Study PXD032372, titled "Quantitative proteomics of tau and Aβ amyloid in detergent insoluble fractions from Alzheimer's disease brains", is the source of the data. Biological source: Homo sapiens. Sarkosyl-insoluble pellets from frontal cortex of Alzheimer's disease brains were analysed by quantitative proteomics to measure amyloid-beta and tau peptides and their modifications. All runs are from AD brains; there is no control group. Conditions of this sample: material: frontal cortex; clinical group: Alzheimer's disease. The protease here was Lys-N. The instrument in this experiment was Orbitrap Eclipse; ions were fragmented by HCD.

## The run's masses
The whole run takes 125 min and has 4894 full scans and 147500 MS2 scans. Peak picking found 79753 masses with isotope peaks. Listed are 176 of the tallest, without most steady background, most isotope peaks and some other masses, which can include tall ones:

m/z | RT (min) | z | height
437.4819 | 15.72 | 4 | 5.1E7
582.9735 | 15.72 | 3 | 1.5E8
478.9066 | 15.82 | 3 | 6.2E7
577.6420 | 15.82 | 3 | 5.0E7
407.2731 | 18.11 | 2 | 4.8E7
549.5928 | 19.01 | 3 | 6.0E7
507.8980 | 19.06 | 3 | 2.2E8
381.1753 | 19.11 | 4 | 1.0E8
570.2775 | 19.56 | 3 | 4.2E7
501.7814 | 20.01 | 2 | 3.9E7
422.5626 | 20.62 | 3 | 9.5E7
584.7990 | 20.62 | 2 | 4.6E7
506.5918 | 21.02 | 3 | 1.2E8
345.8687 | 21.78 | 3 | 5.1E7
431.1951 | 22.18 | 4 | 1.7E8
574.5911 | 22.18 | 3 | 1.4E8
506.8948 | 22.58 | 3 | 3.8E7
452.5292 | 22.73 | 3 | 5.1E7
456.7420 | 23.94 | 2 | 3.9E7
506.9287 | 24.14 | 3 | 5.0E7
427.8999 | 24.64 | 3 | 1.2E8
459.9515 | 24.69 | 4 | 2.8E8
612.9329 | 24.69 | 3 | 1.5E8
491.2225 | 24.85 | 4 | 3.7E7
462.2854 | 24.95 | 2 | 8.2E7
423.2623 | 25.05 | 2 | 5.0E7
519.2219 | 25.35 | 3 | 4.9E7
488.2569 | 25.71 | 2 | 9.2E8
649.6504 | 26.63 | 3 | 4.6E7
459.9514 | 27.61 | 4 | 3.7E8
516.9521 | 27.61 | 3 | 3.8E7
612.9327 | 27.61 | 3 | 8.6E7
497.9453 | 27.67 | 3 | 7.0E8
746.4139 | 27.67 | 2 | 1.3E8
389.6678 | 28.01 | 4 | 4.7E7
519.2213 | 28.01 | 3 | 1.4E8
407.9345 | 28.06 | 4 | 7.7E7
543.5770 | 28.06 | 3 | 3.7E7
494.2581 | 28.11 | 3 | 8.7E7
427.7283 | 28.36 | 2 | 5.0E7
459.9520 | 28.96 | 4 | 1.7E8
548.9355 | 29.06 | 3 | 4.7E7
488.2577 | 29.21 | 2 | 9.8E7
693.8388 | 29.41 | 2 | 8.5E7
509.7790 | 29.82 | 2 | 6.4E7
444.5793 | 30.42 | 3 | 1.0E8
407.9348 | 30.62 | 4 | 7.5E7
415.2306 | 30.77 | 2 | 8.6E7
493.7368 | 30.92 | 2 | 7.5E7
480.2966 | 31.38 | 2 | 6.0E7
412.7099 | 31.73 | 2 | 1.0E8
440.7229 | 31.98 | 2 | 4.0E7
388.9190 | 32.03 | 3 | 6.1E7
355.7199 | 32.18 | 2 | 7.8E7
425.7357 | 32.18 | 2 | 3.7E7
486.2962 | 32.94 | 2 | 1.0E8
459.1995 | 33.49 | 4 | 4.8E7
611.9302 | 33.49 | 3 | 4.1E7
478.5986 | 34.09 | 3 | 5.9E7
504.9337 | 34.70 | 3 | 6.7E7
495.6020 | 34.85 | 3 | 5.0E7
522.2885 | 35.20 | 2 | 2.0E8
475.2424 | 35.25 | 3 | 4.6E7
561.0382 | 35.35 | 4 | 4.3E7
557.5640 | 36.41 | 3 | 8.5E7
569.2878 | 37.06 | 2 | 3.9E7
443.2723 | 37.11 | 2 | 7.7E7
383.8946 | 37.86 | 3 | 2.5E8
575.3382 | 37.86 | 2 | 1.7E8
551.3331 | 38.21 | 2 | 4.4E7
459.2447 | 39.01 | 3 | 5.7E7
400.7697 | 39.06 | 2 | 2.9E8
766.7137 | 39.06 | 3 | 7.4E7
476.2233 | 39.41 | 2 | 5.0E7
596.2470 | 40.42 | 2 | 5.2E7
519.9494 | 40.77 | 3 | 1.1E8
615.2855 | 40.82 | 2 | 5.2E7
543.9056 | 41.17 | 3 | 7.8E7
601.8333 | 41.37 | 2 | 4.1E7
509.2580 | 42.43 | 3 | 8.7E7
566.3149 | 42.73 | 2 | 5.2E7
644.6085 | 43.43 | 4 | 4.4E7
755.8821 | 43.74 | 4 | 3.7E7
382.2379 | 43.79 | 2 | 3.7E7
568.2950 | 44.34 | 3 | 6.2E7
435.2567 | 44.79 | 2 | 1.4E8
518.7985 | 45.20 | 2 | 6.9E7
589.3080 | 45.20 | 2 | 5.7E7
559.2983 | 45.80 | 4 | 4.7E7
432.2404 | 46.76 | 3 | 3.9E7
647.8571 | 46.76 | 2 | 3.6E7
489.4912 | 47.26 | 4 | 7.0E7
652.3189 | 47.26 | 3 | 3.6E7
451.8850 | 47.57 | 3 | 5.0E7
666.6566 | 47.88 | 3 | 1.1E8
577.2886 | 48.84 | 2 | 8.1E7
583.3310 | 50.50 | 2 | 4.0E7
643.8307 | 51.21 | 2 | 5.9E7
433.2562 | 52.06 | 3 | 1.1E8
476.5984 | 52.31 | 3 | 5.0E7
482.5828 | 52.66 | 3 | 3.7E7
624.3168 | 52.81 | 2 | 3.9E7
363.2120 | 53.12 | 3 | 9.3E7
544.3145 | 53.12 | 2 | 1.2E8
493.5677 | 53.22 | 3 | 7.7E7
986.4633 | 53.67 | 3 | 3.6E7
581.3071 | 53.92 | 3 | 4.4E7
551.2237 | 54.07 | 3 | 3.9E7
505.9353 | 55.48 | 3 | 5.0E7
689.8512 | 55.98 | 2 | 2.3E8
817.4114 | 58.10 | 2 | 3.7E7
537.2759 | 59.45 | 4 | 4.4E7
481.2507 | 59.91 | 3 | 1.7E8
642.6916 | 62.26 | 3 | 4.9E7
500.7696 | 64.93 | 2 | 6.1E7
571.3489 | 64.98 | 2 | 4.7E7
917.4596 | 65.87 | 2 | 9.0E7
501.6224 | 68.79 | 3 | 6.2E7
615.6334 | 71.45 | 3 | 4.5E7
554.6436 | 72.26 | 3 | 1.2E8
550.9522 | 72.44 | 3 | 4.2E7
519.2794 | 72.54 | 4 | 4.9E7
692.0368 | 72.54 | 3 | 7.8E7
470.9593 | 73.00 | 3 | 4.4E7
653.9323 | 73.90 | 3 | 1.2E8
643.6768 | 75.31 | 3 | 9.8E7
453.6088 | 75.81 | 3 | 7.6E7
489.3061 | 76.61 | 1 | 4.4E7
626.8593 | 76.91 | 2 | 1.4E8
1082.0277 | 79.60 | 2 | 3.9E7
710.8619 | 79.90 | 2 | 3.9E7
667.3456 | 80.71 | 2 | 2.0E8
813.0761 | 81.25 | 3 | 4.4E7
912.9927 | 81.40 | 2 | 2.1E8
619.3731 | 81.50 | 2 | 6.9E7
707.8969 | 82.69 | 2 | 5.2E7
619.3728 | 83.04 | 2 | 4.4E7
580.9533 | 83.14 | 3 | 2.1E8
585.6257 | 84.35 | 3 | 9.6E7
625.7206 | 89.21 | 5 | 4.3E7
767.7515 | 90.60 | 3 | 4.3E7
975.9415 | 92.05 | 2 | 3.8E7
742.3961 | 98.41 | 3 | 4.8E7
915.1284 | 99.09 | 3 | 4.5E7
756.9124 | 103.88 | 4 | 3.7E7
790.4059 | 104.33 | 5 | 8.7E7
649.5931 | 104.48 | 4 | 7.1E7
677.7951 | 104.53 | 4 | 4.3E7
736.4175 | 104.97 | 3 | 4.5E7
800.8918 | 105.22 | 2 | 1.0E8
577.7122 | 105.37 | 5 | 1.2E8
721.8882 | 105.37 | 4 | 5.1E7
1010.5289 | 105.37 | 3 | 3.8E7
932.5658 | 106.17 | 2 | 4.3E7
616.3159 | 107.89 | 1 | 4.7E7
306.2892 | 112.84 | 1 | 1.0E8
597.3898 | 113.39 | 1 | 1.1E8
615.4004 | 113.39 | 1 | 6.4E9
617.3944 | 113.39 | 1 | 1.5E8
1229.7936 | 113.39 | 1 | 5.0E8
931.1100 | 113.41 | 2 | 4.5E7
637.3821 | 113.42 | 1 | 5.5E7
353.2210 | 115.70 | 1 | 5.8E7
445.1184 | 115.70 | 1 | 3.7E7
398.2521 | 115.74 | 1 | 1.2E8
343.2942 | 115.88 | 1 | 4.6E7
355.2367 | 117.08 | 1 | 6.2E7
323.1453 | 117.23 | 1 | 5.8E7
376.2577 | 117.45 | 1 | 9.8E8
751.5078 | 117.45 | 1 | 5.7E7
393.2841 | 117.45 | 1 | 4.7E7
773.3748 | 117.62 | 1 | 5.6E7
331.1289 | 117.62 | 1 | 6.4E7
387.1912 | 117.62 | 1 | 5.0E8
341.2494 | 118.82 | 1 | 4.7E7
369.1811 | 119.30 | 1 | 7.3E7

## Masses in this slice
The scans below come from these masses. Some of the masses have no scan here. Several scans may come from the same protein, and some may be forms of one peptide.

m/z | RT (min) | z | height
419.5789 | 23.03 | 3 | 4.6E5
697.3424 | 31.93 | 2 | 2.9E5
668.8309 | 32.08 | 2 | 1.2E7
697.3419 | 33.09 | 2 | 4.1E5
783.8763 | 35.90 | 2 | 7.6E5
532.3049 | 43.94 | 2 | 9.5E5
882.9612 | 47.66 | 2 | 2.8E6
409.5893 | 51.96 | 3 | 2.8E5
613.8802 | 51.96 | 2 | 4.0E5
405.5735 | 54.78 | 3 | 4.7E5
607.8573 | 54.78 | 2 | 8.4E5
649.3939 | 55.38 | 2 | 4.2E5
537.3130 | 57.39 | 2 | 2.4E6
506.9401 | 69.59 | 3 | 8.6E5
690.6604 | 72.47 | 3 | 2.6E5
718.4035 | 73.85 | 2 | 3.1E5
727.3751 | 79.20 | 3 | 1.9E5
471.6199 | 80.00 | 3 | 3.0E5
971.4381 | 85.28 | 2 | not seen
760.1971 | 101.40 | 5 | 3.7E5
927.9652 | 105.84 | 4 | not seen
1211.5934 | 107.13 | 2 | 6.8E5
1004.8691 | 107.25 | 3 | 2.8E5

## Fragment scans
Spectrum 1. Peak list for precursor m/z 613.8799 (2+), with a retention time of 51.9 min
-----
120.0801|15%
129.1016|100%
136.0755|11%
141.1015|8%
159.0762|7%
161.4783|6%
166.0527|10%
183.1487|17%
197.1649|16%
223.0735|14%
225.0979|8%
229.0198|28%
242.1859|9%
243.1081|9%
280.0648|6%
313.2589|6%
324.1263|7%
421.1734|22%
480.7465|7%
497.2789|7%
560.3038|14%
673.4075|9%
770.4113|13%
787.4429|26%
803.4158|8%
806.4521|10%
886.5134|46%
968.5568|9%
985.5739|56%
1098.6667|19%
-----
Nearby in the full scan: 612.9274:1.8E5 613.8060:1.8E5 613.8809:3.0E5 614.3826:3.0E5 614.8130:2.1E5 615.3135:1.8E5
Peptide: KIVVNLTGRLN (confident, 99%)
Peak labels:
-----
120.0801|15% unassigned
129.1016|100% unassigned
136.0755|11% unassigned
141.1015|8% unassigned
159.0762|7% unassigned
161.4783|6% unassigned
166.0527|10% unassigned
183.1487|17% unassigned
197.1649|16% unassigned
223.0735|14% unassigned
225.0979|8% unassigned
229.0198|28% unassigned
242.1859|9% b2
243.1081|9% unassigned
280.0648|6% unassigned
313.2589|6% a3
324.1263|7% unassigned
421.1734|22% unassigned
480.7465|7% unassigned
497.2789|7% unassigned
560.3038|14% unassigned
673.4075|9% y6
770.4113|13% y7-NH3
787.4429|26% y7
803.4158|8% unassigned
806.4521|10% unassigned
886.5134|46% y8
968.5568|9% y9-NH3
985.5739|56% y9
1098.6667|19% y10
-----

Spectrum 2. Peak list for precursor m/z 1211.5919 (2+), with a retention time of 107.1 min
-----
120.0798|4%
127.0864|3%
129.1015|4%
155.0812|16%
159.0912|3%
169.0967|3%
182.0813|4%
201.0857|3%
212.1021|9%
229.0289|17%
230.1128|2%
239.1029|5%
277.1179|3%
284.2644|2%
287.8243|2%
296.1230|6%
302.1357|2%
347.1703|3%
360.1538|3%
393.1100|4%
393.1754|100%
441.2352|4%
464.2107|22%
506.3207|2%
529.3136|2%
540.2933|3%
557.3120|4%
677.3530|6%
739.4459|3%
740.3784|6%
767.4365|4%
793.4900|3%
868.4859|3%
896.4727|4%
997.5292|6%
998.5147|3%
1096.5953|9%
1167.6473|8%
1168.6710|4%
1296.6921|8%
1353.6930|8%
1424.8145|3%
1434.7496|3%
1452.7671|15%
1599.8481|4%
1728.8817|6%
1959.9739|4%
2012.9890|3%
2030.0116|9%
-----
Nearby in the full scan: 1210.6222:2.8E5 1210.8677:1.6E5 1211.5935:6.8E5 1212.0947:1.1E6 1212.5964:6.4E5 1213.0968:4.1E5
Peptide: KLEWPLTEVAEGVFETEAPGGY (confident, 99%)
Peak labels:
-----
120.0798|4% immonium F
127.0864|3% internal-PG-CO
129.1015|4% unassigned
155.0812|16% internal-PG
159.0912|3% immonium W
169.0967|3% internal-AP
182.0813|4% y1
201.0857|3% internal-AE
212.1021|9% internal-PGG
229.0289|17% unassigned
230.1128|2% unassigned
239.1029|5% y2
277.1179|3% internal-FE
284.2644|2% unassigned
287.8243|2% unassigned
296.1230|6% y3
302.1357|2% internal-TEA
347.1703|3% unassigned
360.1538|3% unassigned
393.1100|4% unassigned
393.1754|100% y4
441.2352|4% internal-PLTE
464.2107|22% y5
506.3207|2% unassigned
529.3136|2% a4
540.2933|3% unassigned
557.3120|4% b4
677.3530|6% b12 2+
739.4459|3% a6
740.3784|6% unassigned
767.4365|4% b6
793.4900|3% unassigned
868.4859|3% b7
896.4727|4% unassigned
997.5292|6% b8
998.5147|3% unassigned
1096.5953|9% b9
1167.6473|8% b10
1168.6710|4% unassigned
1296.6921|8% b11
1353.6930|8% b12
1424.8145|3% unassigned
1434.7496|3% b13-H2O
1452.7671|15% b13
1599.8481|4% b14
1728.8817|6% b15
1959.9739|4% unassigned
2012.9890|3% b18-NH3
2030.0116|9% b18
-----

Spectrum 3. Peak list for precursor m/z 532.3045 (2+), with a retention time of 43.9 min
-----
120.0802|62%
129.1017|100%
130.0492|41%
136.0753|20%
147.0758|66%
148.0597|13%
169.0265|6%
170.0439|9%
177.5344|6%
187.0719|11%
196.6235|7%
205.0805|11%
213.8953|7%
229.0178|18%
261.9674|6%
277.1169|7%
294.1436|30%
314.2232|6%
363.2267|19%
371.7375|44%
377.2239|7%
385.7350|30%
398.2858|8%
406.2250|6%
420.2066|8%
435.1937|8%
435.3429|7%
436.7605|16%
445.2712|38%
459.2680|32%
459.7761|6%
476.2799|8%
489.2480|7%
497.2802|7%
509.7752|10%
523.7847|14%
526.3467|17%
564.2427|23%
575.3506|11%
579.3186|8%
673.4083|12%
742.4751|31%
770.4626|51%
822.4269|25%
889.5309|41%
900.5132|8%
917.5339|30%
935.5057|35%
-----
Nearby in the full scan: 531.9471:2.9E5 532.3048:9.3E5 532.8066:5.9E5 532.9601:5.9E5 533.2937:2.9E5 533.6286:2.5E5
Peptide: KLRQPFFQ (confident, 99%)
Peak labels:
-----
120.0802|62% immonium F
129.1017|100% unassigned
130.0492|41% y1-NH3
136.0753|20% unassigned
147.0758|66% y1
148.0597|13% unassigned
169.0265|6% unassigned
170.0439|9% unassigned
177.5344|6% unassigned
187.0719|11% unassigned
196.6235|7% unassigned
205.0805|11% unassigned
213.8953|7% unassigned
229.0178|18% unassigned
261.9674|6% unassigned
277.1169|7% y2-NH3
294.1436|30% y2
314.2232|6% unassigned
363.2267|19% unassigned
371.7375|44% unassigned
377.2239|7% b6-NH3 2+
385.7350|30% b6 2+
398.2858|8% b3
406.2250|6% unassigned
420.2066|8% unassigned
435.1937|8% unassigned
435.3429|7% unassigned
436.7605|16% unassigned
445.2712|38% unassigned
459.2680|32% b7 2+
459.7761|6% unassigned
476.2799|8% unassigned
489.2480|7% unassigned
497.2802|7% unassigned
509.7752|10% unassigned
523.7847|14% p-NH3 2+
526.3467|17% b4
564.2427|23% unassigned
575.3506|11% unassigned
579.3186|8% unassigned
673.4083|12% unassigned
742.4751|31% unassigned
770.4626|51% b6
822.4269|25% y6
889.5309|41% a7
900.5132|8% b7-NH3
917.5339|30% b7
935.5057|35% y7
-----

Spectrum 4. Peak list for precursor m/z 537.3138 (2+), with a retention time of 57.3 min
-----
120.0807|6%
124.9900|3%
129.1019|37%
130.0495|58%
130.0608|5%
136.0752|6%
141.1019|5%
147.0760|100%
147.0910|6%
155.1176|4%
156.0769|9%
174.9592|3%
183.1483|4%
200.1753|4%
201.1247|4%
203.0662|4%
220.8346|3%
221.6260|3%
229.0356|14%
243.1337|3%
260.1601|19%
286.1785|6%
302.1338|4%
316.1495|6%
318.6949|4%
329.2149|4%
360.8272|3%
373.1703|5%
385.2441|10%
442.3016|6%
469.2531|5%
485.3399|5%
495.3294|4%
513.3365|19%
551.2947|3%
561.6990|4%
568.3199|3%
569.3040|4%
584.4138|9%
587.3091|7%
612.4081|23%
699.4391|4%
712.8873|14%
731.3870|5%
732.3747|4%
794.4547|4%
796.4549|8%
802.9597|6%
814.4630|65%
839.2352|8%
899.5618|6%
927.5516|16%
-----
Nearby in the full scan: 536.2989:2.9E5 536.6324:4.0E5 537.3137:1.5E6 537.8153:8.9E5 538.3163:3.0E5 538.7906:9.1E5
Peptide: KVTLAVSDLQ (confident, 99%)
Peak labels:
-----
120.0807|6% unassigned
124.9900|3% unassigned
129.1019|37% unassigned
130.0495|58% y1-NH3
130.0608|5% unassigned
136.0752|6% unassigned
141.1019|5% unassigned
147.0760|100% y1
147.0910|6% unassigned
155.1176|4% unassigned
156.0769|9% unassigned
174.9592|3% unassigned
183.1483|4% unassigned
200.1753|4% a2
201.1247|4% internal-VT
203.0662|4% internal-SD
220.8346|3% unassigned
221.6260|3% unassigned
229.0356|14% unassigned
243.1337|3% y2-NH3
260.1601|19% y2
286.1785|6% unassigned
302.1338|4% internal-VSD
316.1495|6% internal-SDL
318.6949|4% unassigned
329.2149|4% b3
360.8272|3% unassigned
373.1703|5% internal-AVSD
385.2441|10% internal-VTLA
442.3016|6% b4
469.2531|5% unassigned
485.3399|5% a5
495.3294|4% b5-H2O
513.3365|19% b5
551.2947|3% unassigned
561.6990|4% unassigned
568.3199|3% unassigned
569.3040|4% unassigned
584.4138|9% a6
587.3091|7% unassigned
612.4081|23% b6
699.4391|4% b7
712.8873|14% unassigned
731.3870|5% unassigned
732.3747|4% unassigned
794.4547|4% unassigned
796.4549|8% b8-H2O
802.9597|6% unassigned
814.4630|65% b8
839.2352|8% unassigned
899.5618|6% unassigned
927.5516|16% b9
-----

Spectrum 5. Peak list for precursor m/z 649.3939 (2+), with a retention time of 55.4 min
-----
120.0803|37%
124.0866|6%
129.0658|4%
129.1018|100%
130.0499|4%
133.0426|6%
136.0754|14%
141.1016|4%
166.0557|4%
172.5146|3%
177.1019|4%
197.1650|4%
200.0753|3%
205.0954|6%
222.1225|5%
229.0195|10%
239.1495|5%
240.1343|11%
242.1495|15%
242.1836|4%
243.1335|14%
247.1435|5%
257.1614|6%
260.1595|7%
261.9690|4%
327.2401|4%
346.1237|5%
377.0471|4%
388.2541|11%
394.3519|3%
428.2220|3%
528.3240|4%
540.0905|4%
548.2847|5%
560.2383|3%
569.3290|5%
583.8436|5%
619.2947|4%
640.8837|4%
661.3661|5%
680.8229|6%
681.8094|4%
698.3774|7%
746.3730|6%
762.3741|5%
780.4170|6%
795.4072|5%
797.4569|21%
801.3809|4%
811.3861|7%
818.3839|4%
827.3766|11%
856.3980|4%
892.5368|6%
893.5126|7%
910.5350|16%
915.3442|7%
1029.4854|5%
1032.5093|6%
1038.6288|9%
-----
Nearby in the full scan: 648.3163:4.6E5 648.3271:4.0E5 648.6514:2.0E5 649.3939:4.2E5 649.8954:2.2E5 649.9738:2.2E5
Peptide: KQQALEVIKQL (confident, 99%)
Peak labels:
-----
120.0803|37% unassigned
124.0866|6% unassigned
129.0658|4% unassigned
129.1018|100% unassigned
130.0499|4% unassigned
133.0426|6% unassigned
136.0754|14% unassigned
141.1016|4% unassigned
166.0557|4% unassigned
172.5146|3% unassigned
177.1019|4% unassigned
197.1650|4% unassigned
200.0753|3% unassigned
205.0954|6% unassigned
222.1225|5% unassigned
229.0195|10% unassigned
239.1495|5% b2-H2O
240.1343|11% b2-NH3
242.1495|15% y2-H2O
242.1836|4% unassigned
243.1335|14% y2-NH3
247.1435|5% unassigned
257.1614|6% b2
260.1595|7% y2
261.9690|4% unassigned
327.2401|4% unassigned
346.1237|5% unassigned
377.0471|4% unassigned
388.2541|11% y3
394.3519|3% unassigned
428.2220|3% unassigned
528.3240|4% unassigned
540.0905|4% unassigned
548.2847|5% unassigned
560.2383|3% unassigned
569.3290|5% unassigned
583.8436|5% b10 2+
619.2947|4% unassigned
640.8837|4% p-NH3 2+
661.3661|5% unassigned
680.8229|6% unassigned
681.8094|4% unassigned
698.3774|7% b6
746.3730|6% unassigned
762.3741|5% unassigned
780.4170|6% b7-NH3
795.4072|5% unassigned
797.4569|21% b7
801.3809|4% unassigned
811.3861|7% unassigned
818.3839|4% unassigned
827.3766|11% unassigned
856.3980|4% unassigned
892.5368|6% b8-H2O
893.5126|7% b8-NH3
910.5350|16% b8
915.3442|7% unassigned
1029.4854|5% unassigned
1032.5093|6% unassigned
1038.6288|9% b9
-----

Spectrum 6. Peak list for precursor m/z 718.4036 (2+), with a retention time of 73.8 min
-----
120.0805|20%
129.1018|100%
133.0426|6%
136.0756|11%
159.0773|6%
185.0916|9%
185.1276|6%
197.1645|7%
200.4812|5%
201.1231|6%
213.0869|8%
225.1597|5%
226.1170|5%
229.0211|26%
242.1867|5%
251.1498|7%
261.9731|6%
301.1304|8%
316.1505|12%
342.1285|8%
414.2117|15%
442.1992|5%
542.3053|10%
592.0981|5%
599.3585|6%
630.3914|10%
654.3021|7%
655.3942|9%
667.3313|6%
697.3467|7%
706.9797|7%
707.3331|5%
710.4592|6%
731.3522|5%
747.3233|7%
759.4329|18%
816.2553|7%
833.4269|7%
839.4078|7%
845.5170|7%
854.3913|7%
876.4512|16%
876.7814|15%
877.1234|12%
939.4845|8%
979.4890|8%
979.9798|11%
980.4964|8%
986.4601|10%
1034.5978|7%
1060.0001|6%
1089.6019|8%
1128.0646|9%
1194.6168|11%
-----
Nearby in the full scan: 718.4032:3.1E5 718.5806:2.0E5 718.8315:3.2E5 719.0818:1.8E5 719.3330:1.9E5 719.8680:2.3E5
Peptide: KITLFLEEDKSL (probable, 90%)
Peak labels:
-----
120.0805|20% immonium F
129.1018|100% unassigned
133.0426|6% unassigned
136.0756|11% unassigned
159.0773|6% unassigned
185.0916|9% unassigned
185.1276|6% unassigned
197.1645|7% unassigned
200.4812|5% unassigned
201.1231|6% y2-H2O
213.0869|8% unassigned
225.1597|5% b2-NH3
226.1170|5% unassigned
229.0211|26% unassigned
242.1867|5% b2
251.1498|7% unassigned
261.9731|6% unassigned
301.1304|8% unassigned
316.1505|12% unassigned
342.1285|8% unassigned
414.2117|15% unassigned
442.1992|5% unassigned
542.3053|10% unassigned
592.0981|5% unassigned
599.3585|6% unassigned
630.3914|10% unassigned
654.3021|7% unassigned
655.3942|9% unassigned
667.3313|6% unassigned
697.3467|7% unassigned
706.9797|7% unassigned
707.3331|5% unassigned
710.4592|6% unassigned
731.3522|5% unassigned
747.3233|7% unassigned
759.4329|18% unassigned
816.2553|7% unassigned
833.4269|7% y7
839.4078|7% unassigned
845.5170|7% b7
854.3913|7% unassigned
876.4512|16% unassigned
876.7814|15% unassigned
877.1234|12% unassigned
939.4845|8% unassigned
979.4890|8% unassigned
979.9798|11% unassigned
980.4964|8% y8
986.4601|10% unassigned
1034.5978|7% unassigned
1060.0001|6% unassigned
1089.6019|8% unassigned
1128.0646|9% unassigned
1194.6168|11% y10
-----

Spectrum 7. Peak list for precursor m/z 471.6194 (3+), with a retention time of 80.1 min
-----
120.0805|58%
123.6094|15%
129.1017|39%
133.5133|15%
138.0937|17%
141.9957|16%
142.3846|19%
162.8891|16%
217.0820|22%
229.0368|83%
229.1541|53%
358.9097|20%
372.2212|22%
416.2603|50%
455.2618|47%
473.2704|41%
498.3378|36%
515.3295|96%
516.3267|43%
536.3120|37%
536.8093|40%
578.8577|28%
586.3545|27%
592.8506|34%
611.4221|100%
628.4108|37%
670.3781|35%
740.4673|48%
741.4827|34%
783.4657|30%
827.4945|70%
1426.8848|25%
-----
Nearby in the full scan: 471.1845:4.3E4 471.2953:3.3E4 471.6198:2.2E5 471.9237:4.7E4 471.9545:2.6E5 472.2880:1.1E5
Peptide: KGSVTLSEIRLPL (confident, 99%)
Peak labels:
-----
120.0805|58% unassigned
123.6094|15% unassigned
129.1017|39% unassigned
133.5133|15% unassigned
138.0937|17% unassigned
141.9957|16% unassigned
142.3846|19% unassigned
162.8891|16% unassigned
217.0820|22% internal-SE
229.0368|83% unassigned
229.1541|53% y2
358.9097|20% unassigned
372.2212|22% b4
416.2603|50% unassigned
455.2618|47% b5-H2O
473.2704|41% b5
498.3378|36% y4
515.3295|96% unassigned
516.3267|43% unassigned
536.3120|37% b10 2+
536.8093|40% b10 2+ isotope
578.8577|28% unassigned
586.3545|27% b6
592.8506|34% b11 2+
611.4221|100% y5
628.4108|37% unassigned
670.3781|35% unassigned
740.4673|48% y6
741.4827|34% unassigned
783.4657|30% unassigned
827.4945|70% y7
1426.8848|25% unassigned
-----

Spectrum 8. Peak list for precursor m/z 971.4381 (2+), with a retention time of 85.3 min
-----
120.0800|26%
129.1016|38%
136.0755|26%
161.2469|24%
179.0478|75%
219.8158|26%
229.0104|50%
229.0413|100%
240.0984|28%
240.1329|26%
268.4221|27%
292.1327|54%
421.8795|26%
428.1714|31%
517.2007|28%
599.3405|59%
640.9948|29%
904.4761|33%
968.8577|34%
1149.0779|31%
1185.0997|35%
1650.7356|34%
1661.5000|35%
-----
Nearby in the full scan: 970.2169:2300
Peptide: KEDLISAFGTDDQTEIC(cam) (probable, 90%)
Peak labels:
-----
120.0800|26% immonium F
129.1016|38% unassigned
136.0755|26% unassigned
161.2469|24% unassigned
179.0478|75% y1
219.8158|26% unassigned
229.0104|50% unassigned
229.0413|100% unassigned
240.0984|28% unassigned
240.1329|26% b2-H2O
268.4221|27% unassigned
292.1327|54% y2
421.8795|26% unassigned
428.1714|31% unassigned
517.2007|28% unassigned
599.3405|59% b5
640.9948|29% unassigned
904.4761|33% b8
968.8577|34% unassigned
1149.0779|31% unassigned
1185.0997|35% unassigned
1650.7356|34% b15
1661.5000|35% unassigned
-----

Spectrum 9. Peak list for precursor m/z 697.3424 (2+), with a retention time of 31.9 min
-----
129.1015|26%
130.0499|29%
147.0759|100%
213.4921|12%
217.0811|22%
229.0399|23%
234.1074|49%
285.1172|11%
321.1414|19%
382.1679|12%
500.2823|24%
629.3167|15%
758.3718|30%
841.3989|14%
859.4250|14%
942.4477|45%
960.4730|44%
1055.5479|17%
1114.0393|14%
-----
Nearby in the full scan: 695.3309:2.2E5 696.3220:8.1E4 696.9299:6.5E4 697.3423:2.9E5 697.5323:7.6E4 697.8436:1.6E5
Peptide: (cam)-KSNIEETTISSQ (possible, 60%)
Peak labels:
-----
129.1015|26% unassigned
130.0499|29% y1-NH3
147.0759|100% y1
213.4921|12% unassigned
217.0811|22% y2-NH3
229.0399|23% unassigned
234.1074|49% y2
285.1172|11% unassigned
321.1414|19% y3
382.1679|12% unassigned
500.2823|24% b4
629.3167|15% b5
758.3718|30% b6
841.3989|14% b7-H2O
859.4250|14% b7
942.4477|45% b8-H2O
960.4730|44% b8
1055.5479|17% b9-H2O
1114.0393|14% unassigned
-----

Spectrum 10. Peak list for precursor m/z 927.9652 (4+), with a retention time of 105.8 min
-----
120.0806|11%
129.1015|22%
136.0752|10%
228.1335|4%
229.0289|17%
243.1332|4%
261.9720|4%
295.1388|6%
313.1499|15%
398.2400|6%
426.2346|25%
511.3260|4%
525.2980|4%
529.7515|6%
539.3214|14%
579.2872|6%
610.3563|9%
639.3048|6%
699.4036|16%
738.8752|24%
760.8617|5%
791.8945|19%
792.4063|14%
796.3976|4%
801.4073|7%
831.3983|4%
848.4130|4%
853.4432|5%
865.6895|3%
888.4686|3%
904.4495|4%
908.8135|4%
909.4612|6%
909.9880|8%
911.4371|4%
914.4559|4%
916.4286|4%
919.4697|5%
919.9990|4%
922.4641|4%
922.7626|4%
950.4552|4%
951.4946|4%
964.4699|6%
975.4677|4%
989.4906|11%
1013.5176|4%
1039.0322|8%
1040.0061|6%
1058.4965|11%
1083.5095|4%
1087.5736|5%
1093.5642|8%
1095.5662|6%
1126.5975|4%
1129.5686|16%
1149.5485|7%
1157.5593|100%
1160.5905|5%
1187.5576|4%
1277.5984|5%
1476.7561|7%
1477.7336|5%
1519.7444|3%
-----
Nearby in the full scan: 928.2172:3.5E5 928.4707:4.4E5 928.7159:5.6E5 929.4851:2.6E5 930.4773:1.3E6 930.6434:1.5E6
Peptide: KVIESEDYGQQLEIVC(cam)LIDPGC(cam)FREIDELIK (probable, 90%)
Peak labels:
-----
120.0806|11% immonium F
129.1015|22% y1-H2O
136.0752|10% immonium Y
228.1335|4% unassigned
229.0289|17% unassigned
243.1332|4% unassigned
261.9720|4% unassigned
295.1388|6% unassigned
313.1499|15% unassigned
398.2400|6% unassigned
426.2346|25% unassigned
511.3260|4% unassigned
525.2980|4% unassigned
529.7515|6% unassigned
539.3214|14% b5-H2O
579.2872|6% unassigned
610.3563|9% unassigned
639.3048|6% b11 2+
699.4036|16% unassigned
738.8752|24% y12 2+
760.8617|5% unassigned
791.8945|19% unassigned
792.4063|14% unassigned
796.3976|4% y13 2+
801.4073|7% b7
831.3983|4% unassigned
848.4130|4% unassigned
853.4432|5% unassigned
865.6895|3% unassigned
888.4686|3% unassigned
904.4495|4% unassigned
908.8135|4% unassigned
909.4612|6% y15 2+
909.9880|8% unassigned
911.4371|4% unassigned
914.4559|4% unassigned
916.4286|4% unassigned
919.4697|5% unassigned
919.9990|4% unassigned
922.4641|4% unassigned
922.7626|4% unassigned
950.4552|4% unassigned
951.4946|4% unassigned
964.4699|6% b8
975.4677|4% unassigned
989.4906|11% y16 2+
1013.5176|4% unassigned
1039.0322|8% y17 2+
1040.0061|6% unassigned
1058.4965|11% unassigned
1083.5095|4% unassigned
1087.5736|5% unassigned
1093.5642|8% unassigned
1095.5662|6% y18 2+
1126.5975|4% unassigned
1129.5686|16% unassigned
1149.5485|7% b10
1157.5593|100% unassigned
1160.5905|5% unassigned
1187.5576|4% unassigned
1277.5984|5% b11
1476.7561|7% y12
1477.7336|5% unassigned
1519.7444|3% b13
-----

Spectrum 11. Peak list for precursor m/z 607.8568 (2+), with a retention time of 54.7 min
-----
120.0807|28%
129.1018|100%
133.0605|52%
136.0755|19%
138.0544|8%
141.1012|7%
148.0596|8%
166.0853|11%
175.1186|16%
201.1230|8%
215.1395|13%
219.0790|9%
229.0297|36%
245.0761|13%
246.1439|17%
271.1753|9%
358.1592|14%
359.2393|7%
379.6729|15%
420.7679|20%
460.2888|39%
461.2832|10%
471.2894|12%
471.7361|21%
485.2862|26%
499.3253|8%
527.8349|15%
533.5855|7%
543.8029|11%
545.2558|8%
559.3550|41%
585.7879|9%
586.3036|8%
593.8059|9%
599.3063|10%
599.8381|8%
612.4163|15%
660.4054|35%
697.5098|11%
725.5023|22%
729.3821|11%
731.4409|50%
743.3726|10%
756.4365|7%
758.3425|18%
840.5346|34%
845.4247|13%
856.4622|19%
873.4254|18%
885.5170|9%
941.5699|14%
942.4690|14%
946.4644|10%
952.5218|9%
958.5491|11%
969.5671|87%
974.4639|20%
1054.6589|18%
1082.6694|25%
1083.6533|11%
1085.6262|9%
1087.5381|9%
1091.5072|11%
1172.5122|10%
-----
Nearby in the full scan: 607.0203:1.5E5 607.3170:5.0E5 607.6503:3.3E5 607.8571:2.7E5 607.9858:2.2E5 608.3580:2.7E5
Peptide: KRTLLIDELN (confident, 99%)
Peak labels:
-----
120.0807|28% unassigned
129.1018|100% unassigned
133.0605|52% y1
136.0755|19% unassigned
138.0544|8% unassigned
141.1012|7% unassigned
148.0596|8% unassigned
166.0853|11% unassigned
175.1186|16% unassigned
201.1230|8% unassigned
215.1395|13% unassigned
219.0790|9% unassigned
229.0297|36% unassigned
245.0761|13% unassigned
246.1439|17% y2
271.1753|9% unassigned
358.1592|14% y3-NH3
359.2393|7% unassigned
379.6729|15% unassigned
420.7679|20% b7 2+
460.2888|39% unassigned
461.2832|10% unassigned
471.2894|12% unassigned
471.7361|21% unassigned
485.2862|26% b8 2+
499.3253|8% b4
527.8349|15% unassigned
533.5855|7% unassigned
543.8029|11% y9 2+
545.2558|8% unassigned
559.3550|41% unassigned
585.7879|9% unassigned
586.3036|8% unassigned
593.8059|9% unassigned
599.3063|10% unassigned
599.8381|8% unassigned
612.4163|15% b5
660.4054|35% unassigned
697.5098|11% a6
725.5023|22% b6
729.3821|11% unassigned
731.4409|50% unassigned
743.3726|10% unassigned
756.4365|7% unassigned
758.3425|18% unassigned
840.5346|34% b7
845.4247|13% unassigned
856.4622|19% unassigned
873.4254|18% unassigned
885.5170|9% unassigned
941.5699|14% a8
942.4690|14% unassigned
946.4644|10% unassigned
952.5218|9% unassigned
958.5491|11% unassigned
969.5671|87% b8
974.4639|20% unassigned
1054.6589|18% a9
1082.6694|25% b9
1083.6533|11% unassigned
1085.6262|9% unassigned
1087.5381|9% unassigned
1091.5072|11% unassigned
1172.5122|10% unassigned
-----

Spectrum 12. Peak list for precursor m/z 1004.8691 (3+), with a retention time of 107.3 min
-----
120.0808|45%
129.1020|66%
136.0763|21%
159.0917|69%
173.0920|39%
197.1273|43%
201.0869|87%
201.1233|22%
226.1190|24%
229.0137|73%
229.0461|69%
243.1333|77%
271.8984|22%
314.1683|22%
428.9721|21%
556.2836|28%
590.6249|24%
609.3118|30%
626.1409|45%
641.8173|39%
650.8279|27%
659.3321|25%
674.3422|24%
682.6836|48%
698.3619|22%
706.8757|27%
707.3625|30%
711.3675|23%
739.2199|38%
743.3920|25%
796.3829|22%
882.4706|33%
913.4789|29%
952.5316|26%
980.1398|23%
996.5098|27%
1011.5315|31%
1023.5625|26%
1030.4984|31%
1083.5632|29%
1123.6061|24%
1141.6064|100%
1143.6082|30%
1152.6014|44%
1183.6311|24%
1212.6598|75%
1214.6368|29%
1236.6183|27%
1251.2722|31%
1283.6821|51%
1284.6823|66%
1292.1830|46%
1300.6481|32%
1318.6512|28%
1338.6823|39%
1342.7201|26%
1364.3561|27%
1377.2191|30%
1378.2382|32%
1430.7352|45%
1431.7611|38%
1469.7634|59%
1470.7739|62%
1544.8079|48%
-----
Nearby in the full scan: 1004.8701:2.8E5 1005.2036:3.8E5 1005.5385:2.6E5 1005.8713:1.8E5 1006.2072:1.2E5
Peptide: KELDSGLAESVSTLIWAAPRLQSEVAEL (probable, 90%)
Peak labels:
-----
120.0808|45% unassigned
129.1020|66% unassigned
136.0763|21% unassigned
159.0917|69% immonium W
173.0920|39% unassigned
197.1273|43% unassigned
201.0869|87% unassigned
201.1233|22% unassigned
226.1190|24% unassigned
229.0137|73% unassigned
229.0461|69% unassigned
243.1333|77% y2-H2O
271.8984|22% unassigned
314.1683|22% y3-H2O
428.9721|21% unassigned
556.2836|28% b11-H2O 2+
590.6249|24% unassigned
609.3118|30% unassigned
626.1409|45% unassigned
641.8173|39% unassigned
650.8279|27% b13-NH3 2+
659.3321|25% b13 2+
674.3422|24% unassigned
682.6836|48% unassigned
698.3619|22% unassigned
706.8757|27% b14-H2O 2+
707.3625|30% b14-NH3 2+
711.3675|23% unassigned
739.2199|38% unassigned
743.3920|25% b7
796.3829|22% unassigned
882.4706|33% unassigned
913.4789|29% unassigned
952.5316|26% unassigned
980.1398|23% unassigned
996.5098|27% unassigned
1011.5315|31% unassigned
1023.5625|26% unassigned
1030.4984|31% b10
1083.5632|29% unassigned
1123.6061|24% y10-H2O
1141.6064|100% y10
1143.6082|30% unassigned
1152.6014|44% unassigned
1183.6311|24% b22 2+
1212.6598|75% y11
1214.6368|29% unassigned
1236.6183|27% unassigned
1251.2722|31% unassigned
1283.6821|51% y12
1284.6823|66% y12 isotope
1292.1830|46% unassigned
1300.6481|32% b13-NH3
1318.6512|28% unassigned
1338.6823|39% unassigned
1342.7201|26% unassigned
1364.3561|27% unassigned
1377.2191|30% unassigned
1378.2382|32% y26 2+
1430.7352|45% b14
1431.7611|38% unassigned
1469.7634|59% y13
1470.7739|62% y13 isotope
1544.8079|48% unassigned
-----

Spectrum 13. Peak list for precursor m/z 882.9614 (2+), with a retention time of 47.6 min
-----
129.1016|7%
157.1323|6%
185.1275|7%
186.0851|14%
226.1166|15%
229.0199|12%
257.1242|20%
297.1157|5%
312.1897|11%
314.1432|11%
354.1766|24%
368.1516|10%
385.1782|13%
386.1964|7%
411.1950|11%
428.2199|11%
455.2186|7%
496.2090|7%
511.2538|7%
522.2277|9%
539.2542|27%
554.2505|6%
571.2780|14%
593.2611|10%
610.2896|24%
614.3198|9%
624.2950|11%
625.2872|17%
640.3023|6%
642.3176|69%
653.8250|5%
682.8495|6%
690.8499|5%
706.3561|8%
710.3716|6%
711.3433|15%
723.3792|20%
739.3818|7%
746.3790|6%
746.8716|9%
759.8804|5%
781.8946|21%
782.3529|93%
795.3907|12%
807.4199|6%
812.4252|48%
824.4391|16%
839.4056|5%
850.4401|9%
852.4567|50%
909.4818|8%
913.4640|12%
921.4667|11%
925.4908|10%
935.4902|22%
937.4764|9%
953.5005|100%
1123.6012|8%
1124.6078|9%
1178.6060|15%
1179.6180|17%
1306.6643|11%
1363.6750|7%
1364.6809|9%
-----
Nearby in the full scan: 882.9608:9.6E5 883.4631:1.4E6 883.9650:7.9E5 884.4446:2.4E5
Peptide: KEQGQAPITPQQGQALA (confident, 99%)
Peak labels:
-----
129.1016|7% unassigned
157.1323|6% unassigned
185.1275|7% y2-H2O
186.0851|14% internal-QG
226.1166|15% internal-PQ
229.0199|12% unassigned
257.1242|20% internal-QQ
297.1157|5% unassigned
312.1897|11% internal-PIT
314.1432|11% internal-QGQ
354.1766|24% internal-PQQ
368.1516|10% unassigned
385.1782|13% internal-QGQA
386.1964|7% b3
411.1950|11% internal-PQQG
428.2199|11% unassigned
455.2186|7% internal-TPQQ
496.2090|7% unassigned
511.2538|7% unassigned
522.2277|9% unassigned
539.2542|27% internal-PQQGQ
554.2505|6% b5-NH3
571.2780|14% b5
593.2611|10% unassigned
610.2896|24% internal-PQQGQA
614.3198|9% a6
624.2950|11% b6-H2O
625.2872|17% b6-NH3
640.3023|6% unassigned
642.3176|69% b6
653.8250|5% b12 2+
682.8495|6% unassigned
690.8499|5% unassigned
706.3561|8% unassigned
710.3716|6% unassigned
711.3433|15% unassigned
723.3792|20% unassigned
739.3818|7% b7
746.3790|6% b14 2+
746.8716|9% unassigned
759.8804|5% unassigned
781.8946|21% b15 2+
782.3529|93% unassigned
795.3907|12% y8-NH3
807.4199|6% unassigned
812.4252|48% y8
824.4391|16% unassigned
839.4056|5% unassigned
850.4401|9% unassigned
852.4567|50% b8
909.4818|8% unassigned
913.4640|12% y9
921.4667|11% unassigned
925.4908|10% unassigned
935.4902|22% b9-H2O
937.4764|9% unassigned
953.5005|100% b9
1123.6012|8% y11
1124.6078|9% y11 isotope
1178.6060|15% b11
1179.6180|17% b11 isotope
1306.6643|11% b12
1363.6750|7% b13
1364.6809|9% b13 isotope
-----

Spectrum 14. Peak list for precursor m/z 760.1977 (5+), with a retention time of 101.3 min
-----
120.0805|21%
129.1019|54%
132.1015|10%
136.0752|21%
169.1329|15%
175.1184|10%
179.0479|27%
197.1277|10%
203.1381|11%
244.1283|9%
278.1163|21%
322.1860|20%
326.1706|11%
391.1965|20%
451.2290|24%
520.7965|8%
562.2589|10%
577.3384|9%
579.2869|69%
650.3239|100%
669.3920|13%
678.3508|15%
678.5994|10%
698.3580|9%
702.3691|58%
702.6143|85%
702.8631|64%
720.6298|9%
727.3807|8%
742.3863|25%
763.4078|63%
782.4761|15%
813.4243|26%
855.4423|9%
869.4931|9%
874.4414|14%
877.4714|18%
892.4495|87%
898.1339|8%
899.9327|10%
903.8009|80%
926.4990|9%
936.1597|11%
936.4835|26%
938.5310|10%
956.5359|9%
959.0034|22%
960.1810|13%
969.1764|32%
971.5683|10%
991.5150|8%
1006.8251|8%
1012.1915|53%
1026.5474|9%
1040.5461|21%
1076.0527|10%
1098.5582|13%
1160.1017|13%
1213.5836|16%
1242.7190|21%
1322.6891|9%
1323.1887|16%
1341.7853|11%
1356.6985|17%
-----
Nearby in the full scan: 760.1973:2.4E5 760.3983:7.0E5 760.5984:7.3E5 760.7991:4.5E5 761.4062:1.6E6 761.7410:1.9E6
Peptide: KDFPLSGYVELRYDDEVKRVVAEPVELAQEFR (probable, 90%)
Peak labels:
-----
120.0805|21% immonium F
129.1019|54% unassigned
132.1015|10% unassigned
136.0752|21% immonium Y
169.1329|15% internal-PV-CO
175.1184|10% y1
179.0479|27% unassigned
197.1277|10% internal-PV
203.1381|11% unassigned
244.1283|9% b2
278.1163|21% unassigned
322.1860|20% y2
326.1706|11% internal-EPV
391.1965|20% b3
451.2290|24% y3
520.7965|8% unassigned
562.2589|10% y4-NH3
577.3384|9% unassigned
579.2869|69% y4
650.3239|100% y5
669.3920|13% unassigned
678.3508|15% unassigned
678.5994|10% unassigned
698.3580|9% unassigned
702.3691|58% unassigned
702.6143|85% unassigned
702.8631|64% unassigned
720.6298|9% unassigned
727.3807|8% b7-H2O
742.3863|25% unassigned
763.4078|63% y6
782.4761|15% unassigned
813.4243|26% unassigned
855.4423|9% unassigned
869.4931|9% unassigned
874.4414|14% y7-H2O
877.4714|18% unassigned
892.4495|87% y7
898.1339|8% unassigned
899.9327|10% b15 2+
903.8009|80% b23 3+
926.4990|9% unassigned
936.1597|11% unassigned
936.4835|26% unassigned
938.5310|10% unassigned
956.5359|9% unassigned
959.0034|22% unassigned
960.1810|13% unassigned
969.1764|32% b25 3+
971.5683|10% unassigned
991.5150|8% y8
1006.8251|8% unassigned
1012.1915|53% b26 3+
1026.5474|9% unassigned
1040.5461|21% unassigned
1076.0527|10% unassigned
1098.5582|13% unassigned
1160.1017|13% unassigned
1213.5836|16% unassigned
1242.7190|21% unassigned
1322.6891|9% y22-NH3 2+
1323.1887|16% y22-NH3 2+ isotope
1341.7853|11% unassigned
1356.6985|17% unassigned
-----

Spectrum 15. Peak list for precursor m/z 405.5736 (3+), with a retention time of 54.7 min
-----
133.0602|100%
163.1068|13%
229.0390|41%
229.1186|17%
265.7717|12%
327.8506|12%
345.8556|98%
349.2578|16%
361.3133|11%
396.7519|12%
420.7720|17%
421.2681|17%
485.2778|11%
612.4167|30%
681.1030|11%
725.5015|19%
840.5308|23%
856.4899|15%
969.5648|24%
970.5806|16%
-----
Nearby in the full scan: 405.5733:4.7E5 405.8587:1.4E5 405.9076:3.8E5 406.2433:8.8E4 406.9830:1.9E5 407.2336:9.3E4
Same neutral mass as scan 11, in a different charge state and at about the same time. The peaks in common include that scan's b5, b6, b7, b7 2+, b8 and y1.
Peptide: KRTLLIDELN (confident, 99%)
Peak labels:
-----
133.0602|100% y1
163.1068|13% unassigned
229.0390|41% unassigned
229.1186|17% y2-NH3
265.7717|12% unassigned
327.8506|12% unassigned
345.8556|98% unassigned
349.2578|16% unassigned
361.3133|11% unassigned
396.7519|12% unassigned
420.7720|17% b7 2+
421.2681|17% unassigned
485.2778|11% unassigned
612.4167|30% b5
681.1030|11% unassigned
725.5015|19% b6
840.5308|23% b7
856.4899|15% unassigned
969.5648|24% b8
970.5806|16% unassigned
-----

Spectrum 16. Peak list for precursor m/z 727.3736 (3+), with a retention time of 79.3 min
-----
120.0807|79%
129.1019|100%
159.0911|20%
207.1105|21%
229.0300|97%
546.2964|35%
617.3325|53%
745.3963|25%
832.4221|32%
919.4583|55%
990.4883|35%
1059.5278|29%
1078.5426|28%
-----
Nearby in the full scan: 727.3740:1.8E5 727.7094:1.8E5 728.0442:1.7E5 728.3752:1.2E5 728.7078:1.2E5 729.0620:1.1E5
Peptide: KLGNDFMGITLASSQAVSNAR (probable, 90%)
Peak labels:
-----
120.0807|79% immonium F
129.1019|100% unassigned
159.0911|20% unassigned
207.1105|21% unassigned
229.0300|97% unassigned
546.2964|35% y5
617.3325|53% y6
745.3963|25% y7
832.4221|32% y8
919.4583|55% y9
990.4883|35% y10
1059.5278|29% b10-H2O
1078.5426|28% unassigned
-----

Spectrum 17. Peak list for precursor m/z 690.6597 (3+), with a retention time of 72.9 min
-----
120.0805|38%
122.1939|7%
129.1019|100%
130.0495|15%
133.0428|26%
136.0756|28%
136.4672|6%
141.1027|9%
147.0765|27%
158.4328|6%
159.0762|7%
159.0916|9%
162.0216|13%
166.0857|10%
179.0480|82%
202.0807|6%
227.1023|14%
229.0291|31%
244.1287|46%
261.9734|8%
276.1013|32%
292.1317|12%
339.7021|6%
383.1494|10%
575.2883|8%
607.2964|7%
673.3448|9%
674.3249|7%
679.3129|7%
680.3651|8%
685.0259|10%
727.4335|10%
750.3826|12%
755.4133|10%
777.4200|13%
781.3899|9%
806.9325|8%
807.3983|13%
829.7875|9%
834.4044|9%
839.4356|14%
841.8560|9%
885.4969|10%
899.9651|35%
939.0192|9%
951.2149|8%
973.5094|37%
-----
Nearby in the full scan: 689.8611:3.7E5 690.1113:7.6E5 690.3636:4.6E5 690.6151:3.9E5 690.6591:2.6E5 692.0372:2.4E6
Compared with scan 8, the neutral mass is about 128.10 Da heavier. Recurring here: scan 8's y1 and y2. Shifted by that mass: scan 8's b5 to 727.4335 (b6 here).
Peptide: KKEDLISAFGTDDQTEIC(cam) (probable, 90%)
Peak labels:
-----
120.0805|38% immonium F
122.1939|7% unassigned
129.1019|100% b2 2+
130.0495|15% unassigned
133.0428|26% immonium C(cam)
136.0756|28% unassigned
136.4672|6% unassigned
141.1027|9% unassigned
147.0765|27% unassigned
158.4328|6% unassigned
159.0762|7% unassigned
159.0916|9% unassigned
162.0216|13% unassigned
166.0857|10% unassigned
179.0480|82% y1
202.0807|6% unassigned
227.1023|14% unassigned
229.0291|31% unassigned
244.1287|46% unassigned
261.9734|8% unassigned
276.1013|32% unassigned
292.1317|12% y2
339.7021|6% unassigned
383.1494|10% unassigned
575.2883|8% unassigned
607.2964|7% unassigned
673.3448|9% unassigned
674.3249|7% unassigned
679.3129|7% unassigned
680.3651|8% unassigned
685.0259|10% unassigned
727.4335|10% b6
750.3826|12% unassigned
755.4133|10% unassigned
777.4200|13% unassigned
781.3899|9% unassigned
806.9325|8% unassigned
807.3983|13% unassigned
829.7875|9% unassigned
834.4044|9% unassigned
839.4356|14% unassigned
841.8560|9% unassigned
885.4969|10% b8
899.9651|35% unassigned
939.0192|9% unassigned
951.2149|8% unassigned
973.5094|37% unassigned
-----

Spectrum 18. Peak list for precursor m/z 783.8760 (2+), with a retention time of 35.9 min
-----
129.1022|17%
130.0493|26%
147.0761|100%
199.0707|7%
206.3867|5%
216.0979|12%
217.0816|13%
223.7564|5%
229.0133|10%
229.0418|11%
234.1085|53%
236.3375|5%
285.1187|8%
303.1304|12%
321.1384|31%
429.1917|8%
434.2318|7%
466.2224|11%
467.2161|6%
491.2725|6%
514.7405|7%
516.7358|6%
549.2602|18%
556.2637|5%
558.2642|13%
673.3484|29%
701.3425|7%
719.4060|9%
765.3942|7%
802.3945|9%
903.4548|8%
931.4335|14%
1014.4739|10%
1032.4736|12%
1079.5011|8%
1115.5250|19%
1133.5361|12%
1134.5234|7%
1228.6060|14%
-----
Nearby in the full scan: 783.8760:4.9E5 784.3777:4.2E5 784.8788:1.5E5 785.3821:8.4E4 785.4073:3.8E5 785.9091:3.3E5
Peptide: TEKSNIEETTISSQ (confident, 99%)
Peak labels:
-----
129.1022|17% unassigned
130.0493|26% y1-NH3
147.0761|100% y1
199.0707|7% unassigned
206.3867|5% unassigned
216.0979|12% y2-H2O
217.0816|13% y2-NH3
223.7564|5% unassigned
229.0133|10% unassigned
229.0418|11% unassigned
234.1085|53% y2
236.3375|5% unassigned
285.1187|8% unassigned
303.1304|12% y3-H2O
321.1384|31% y3
429.1917|8% b4-NH3
434.2318|7% y4
466.2224|11% b8 2+
467.2161|6% unassigned
491.2725|6% unassigned
514.7405|7% unassigned
516.7358|6% b9 2+
549.2602|18% unassigned
556.2637|5% unassigned
558.2642|13% b10-H2O 2+
673.3484|29% b6
701.3425|7% unassigned
719.4060|9% unassigned
765.3942|7% unassigned
802.3945|9% b7
903.4548|8% unassigned
931.4335|14% b8
1014.4739|10% b9-H2O
1032.4736|12% b9
1079.5011|8% unassigned
1115.5250|19% b10-H2O
1133.5361|12% b10
1134.5234|7% unassigned
1228.6060|14% b11-H2O
-----

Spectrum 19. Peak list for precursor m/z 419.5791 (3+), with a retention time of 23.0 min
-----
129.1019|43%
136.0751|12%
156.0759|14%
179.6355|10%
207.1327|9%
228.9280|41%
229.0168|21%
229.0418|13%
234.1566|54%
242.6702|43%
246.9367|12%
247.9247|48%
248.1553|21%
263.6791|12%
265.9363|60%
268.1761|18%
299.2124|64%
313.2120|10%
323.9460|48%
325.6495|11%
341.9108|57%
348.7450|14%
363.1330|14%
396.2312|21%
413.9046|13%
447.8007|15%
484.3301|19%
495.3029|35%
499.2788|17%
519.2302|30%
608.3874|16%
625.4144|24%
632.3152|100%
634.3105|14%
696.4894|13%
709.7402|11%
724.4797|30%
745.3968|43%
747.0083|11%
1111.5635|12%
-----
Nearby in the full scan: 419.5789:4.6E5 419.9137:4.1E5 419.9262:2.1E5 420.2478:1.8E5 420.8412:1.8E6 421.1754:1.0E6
Peptide: KRQVLIRPC(cam)S (confident, 99%)
Peak labels:
-----
129.1019|43% unassigned
136.0751|12% unassigned
156.0759|14% unassigned
179.6355|10% unassigned
207.1327|9% b3 2+
228.9280|41% unassigned
229.0168|21% unassigned
229.0418|13% unassigned
234.1566|54% unassigned
242.6702|43% unassigned
246.9367|12% unassigned
247.9247|48% unassigned
248.1553|21% b4-NH3 2+
263.6791|12% unassigned
265.9363|60% unassigned
268.1761|18% b2-NH3
299.2124|64% unassigned
313.2120|10% b5 2+
323.9460|48% unassigned
325.6495|11% unassigned
341.9108|57% unassigned
348.7450|14% unassigned
363.1330|14% y3
396.2312|21% b3-NH3
413.9046|13% p-NH3 3+
447.8007|15% b7 2+
484.3301|19% unassigned
495.3029|35% b4-NH3
499.2788|17% unassigned
519.2302|30% y4
608.3874|16% b5-NH3
625.4144|24% b5
632.3152|100% y5
634.3105|14% unassigned
696.4894|13% unassigned
709.7402|11% unassigned
724.4797|30% unassigned
745.3968|43% y6
747.0083|11% unassigned
1111.5635|12% unassigned
-----

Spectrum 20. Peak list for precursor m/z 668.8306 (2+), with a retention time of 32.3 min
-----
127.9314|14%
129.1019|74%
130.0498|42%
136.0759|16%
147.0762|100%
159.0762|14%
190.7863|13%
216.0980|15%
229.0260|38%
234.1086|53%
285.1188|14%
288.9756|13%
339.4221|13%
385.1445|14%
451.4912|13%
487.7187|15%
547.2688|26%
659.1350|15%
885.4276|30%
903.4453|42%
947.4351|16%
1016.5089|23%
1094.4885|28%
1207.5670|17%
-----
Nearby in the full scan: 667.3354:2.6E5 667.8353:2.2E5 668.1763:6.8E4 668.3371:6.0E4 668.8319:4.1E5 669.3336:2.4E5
Compared with scan 18, this peptide measures about 230.09 Da lighter. The peaks in common include scan 18's y1 and y2. Moved by the same mass: that scan's b10 to 903.4453 (b8 here).
Peptide: KSNIEETTISSQ (probable, 90%)
Peak labels:
-----
127.9314|14% unassigned
129.1019|74% unassigned
130.0498|42% y1-NH3
136.0759|16% unassigned
147.0762|100% y1
159.0762|14% unassigned
190.7863|13% unassigned
216.0980|15% y2-H2O
229.0260|38% unassigned
234.1086|53% y2
285.1188|14% unassigned
288.9756|13% unassigned
339.4221|13% unassigned
385.1445|14% unassigned
451.4912|13% unassigned
487.7187|15% unassigned
547.2688|26% unassigned
659.1350|15% unassigned
885.4276|30% b8-H2O
903.4453|42% b8
947.4351|16% unassigned
1016.5089|23% b9
1094.4885|28% unassigned
1207.5670|17% unassigned
-----

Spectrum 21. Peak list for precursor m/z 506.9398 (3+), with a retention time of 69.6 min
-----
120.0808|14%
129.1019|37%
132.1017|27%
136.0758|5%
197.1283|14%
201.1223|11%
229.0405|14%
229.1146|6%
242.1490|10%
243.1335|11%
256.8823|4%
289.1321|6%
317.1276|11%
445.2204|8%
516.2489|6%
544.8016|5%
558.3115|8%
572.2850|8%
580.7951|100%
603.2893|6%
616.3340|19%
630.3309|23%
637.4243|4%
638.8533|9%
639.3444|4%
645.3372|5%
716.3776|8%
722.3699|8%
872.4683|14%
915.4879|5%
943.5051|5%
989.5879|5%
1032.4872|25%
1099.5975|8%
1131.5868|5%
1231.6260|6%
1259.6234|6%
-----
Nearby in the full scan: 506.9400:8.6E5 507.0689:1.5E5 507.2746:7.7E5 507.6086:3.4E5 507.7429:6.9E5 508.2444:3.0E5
Peptide: KC(cam)GVISPRFDVQL (confident, 99%)
Peak labels:
-----
120.0808|14% immonium F
129.1019|37% unassigned
132.1017|27% y1
136.0758|5% unassigned
197.1283|14% unassigned
201.1223|11% internal-IS
229.0405|14% unassigned
229.1146|6% unassigned
242.1490|10% y2-H2O
243.1335|11% y2-NH3
256.8823|4% unassigned
289.1321|6% b2
317.1276|11% internal-C(cam)GV
445.2204|8% b4
516.2489|6% unassigned
544.8016|5% unassigned
558.3115|8% unassigned
572.2850|8% b10-NH3 2+
580.7951|100% b10 2+
603.2893|6% unassigned
616.3340|19% unassigned
630.3309|23% b11 2+
637.4243|4% unassigned
638.8533|9% unassigned
639.3444|4% unassigned
645.3372|5% b6
716.3776|8% unassigned
722.3699|8% unassigned
872.4683|14% unassigned
915.4879|5% unassigned
943.5051|5% y8-H2O
989.5879|5% unassigned
1032.4872|25% unassigned
1099.5975|8% unassigned
1131.5868|5% unassigned
1231.6260|6% unassigned
1259.6234|6% unassigned
-----

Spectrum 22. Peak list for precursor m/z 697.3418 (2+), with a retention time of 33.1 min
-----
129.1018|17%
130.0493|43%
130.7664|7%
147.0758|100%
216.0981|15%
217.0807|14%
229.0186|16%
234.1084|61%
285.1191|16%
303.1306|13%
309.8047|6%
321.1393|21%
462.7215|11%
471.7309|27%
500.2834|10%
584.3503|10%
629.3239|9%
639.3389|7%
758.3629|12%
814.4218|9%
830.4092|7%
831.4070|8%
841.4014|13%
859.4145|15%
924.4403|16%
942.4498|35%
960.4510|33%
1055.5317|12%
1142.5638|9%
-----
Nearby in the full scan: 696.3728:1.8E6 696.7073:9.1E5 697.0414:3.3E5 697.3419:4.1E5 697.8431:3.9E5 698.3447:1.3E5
Peptide: (cam)-KSNIEETTISSQ (unlikely, 35%); alternatively KSNIE(cam)ETTISSQ (unlikely, 10%); alternatively K(cam)SNIEETTISSQ (unlikely, 5%)
The doubt is over which residue is modified.
Peak labels, assuming the first:
-----
129.1018|17% unassigned
130.0493|43% y1-NH3
130.7664|7% unassigned
147.0758|100% y1
216.0981|15% y2-H2O
217.0807|14% y2-NH3
229.0186|16% unassigned
234.1084|61% y2
285.1191|16% unassigned
303.1306|13% y3-H2O
309.8047|6% unassigned
321.1393|21% y3
462.7215|11% unassigned
471.7309|27% b8-H2O 2+
500.2834|10% b4
584.3503|10% unassigned
629.3239|9% b5
639.3389|7% unassigned
758.3629|12% b6
814.4218|9% unassigned
830.4092|7% unassigned
831.4070|8% unassigned
841.4014|13% b7-H2O
859.4145|15% b7
924.4403|16% unassigned
942.4498|35% b8-H2O
960.4510|33% b8
1055.5317|12% b9-H2O
1142.5638|9% b10-H2O
-----

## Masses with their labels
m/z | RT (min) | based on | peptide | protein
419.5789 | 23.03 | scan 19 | KRQVLIRPC(cam)S | RPS15A
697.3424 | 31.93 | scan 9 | (cam)-KSNIEETTISSQ (uncertain) | INA, if the peptide is right
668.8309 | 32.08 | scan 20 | KSNIEETTISSQ | INA
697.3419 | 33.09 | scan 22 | (cam)-KSNIEETTISSQ (only a guess) | INA, if the peptide is right
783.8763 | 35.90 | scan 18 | TEKSNIEETTISSQ | INA
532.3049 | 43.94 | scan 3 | KLRQPFFQ | SET (or a close relative)
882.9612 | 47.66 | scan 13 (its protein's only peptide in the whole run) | KEQGQAPITPQQGQALA | RHOG (rests on one peptide)
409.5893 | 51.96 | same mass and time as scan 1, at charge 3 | KIVVNLTGRLN | RPS15A
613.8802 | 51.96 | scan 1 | KIVVNLTGRLN | RPS15A
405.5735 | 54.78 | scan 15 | KRTLLIDELN | ANLN
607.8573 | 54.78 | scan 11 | KRTLLIDELN | ANLN
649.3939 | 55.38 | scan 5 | KQQALEVIKQL | SBDS
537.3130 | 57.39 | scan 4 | KVTLAVSDLQ | GLOD4
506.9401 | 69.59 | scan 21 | KC(cam)GVISPRFDVQL | RPS15A
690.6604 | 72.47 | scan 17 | KKEDLISAFGTDDQTEIC(cam) | SBDS
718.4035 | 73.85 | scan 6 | KITLFLEEDKSL | ANLN
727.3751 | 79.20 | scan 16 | KLGNDFMGITLASSQAVSNAR | GLOD4
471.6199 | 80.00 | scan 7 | KGSVTLSEIRLPL | ANLN
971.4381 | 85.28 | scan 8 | KEDLISAFGTDDQTEIC(cam) | SBDS
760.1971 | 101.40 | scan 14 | KDFPLSGYVELRYDDEVKRVVAEPVELAQEFR | NDUFS3
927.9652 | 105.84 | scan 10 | KVIESEDYGQQLEIVC(cam)LIDPGC(cam)FREIDELIK | SBDS
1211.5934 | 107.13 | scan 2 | KLEWPLTEVAEGVFETEAPGGY | GLOD4
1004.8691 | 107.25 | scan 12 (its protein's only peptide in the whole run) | KELDSGLAESVSTLIWAAPRLQSEVAEL | IST1 (rests on one peptide)

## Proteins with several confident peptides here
- Scans 1, 19 and 21: 3 peptides of Small ribosomal subunit protein uS8 (RPS15A, P62244). These scans cover residues 22-31 and 60-83 of its 130 residues.
- Scans 2, 4 and 16: 3 peptides of Glyoxalase domain-containing protein 4 (GLOD4, Q9HC38). These scans cover residues 96-138 and 155-164 of its 313 residues.
- Scans 5, 8, 10 and 17: 4 peptides of Ribosome maturation protein SBDS (SBDS, Q9Y3A5). These scans cover residues 67-84, 151-161 and 195-225 of its 250 residues.
- Scans 6, 7, 11 and 15: 3 peptides of Anillin (ANLN, Q9NQW6). These scans cover residues 521-532, 769-778 and 801-813 of its 1124 residues.
- Scans 18 and 20: 2 peptides of Alpha-internexin (INA, Q16352). These scans cover residues 484-497 of its 499 residues. Scans 9 and 22 may belong here too.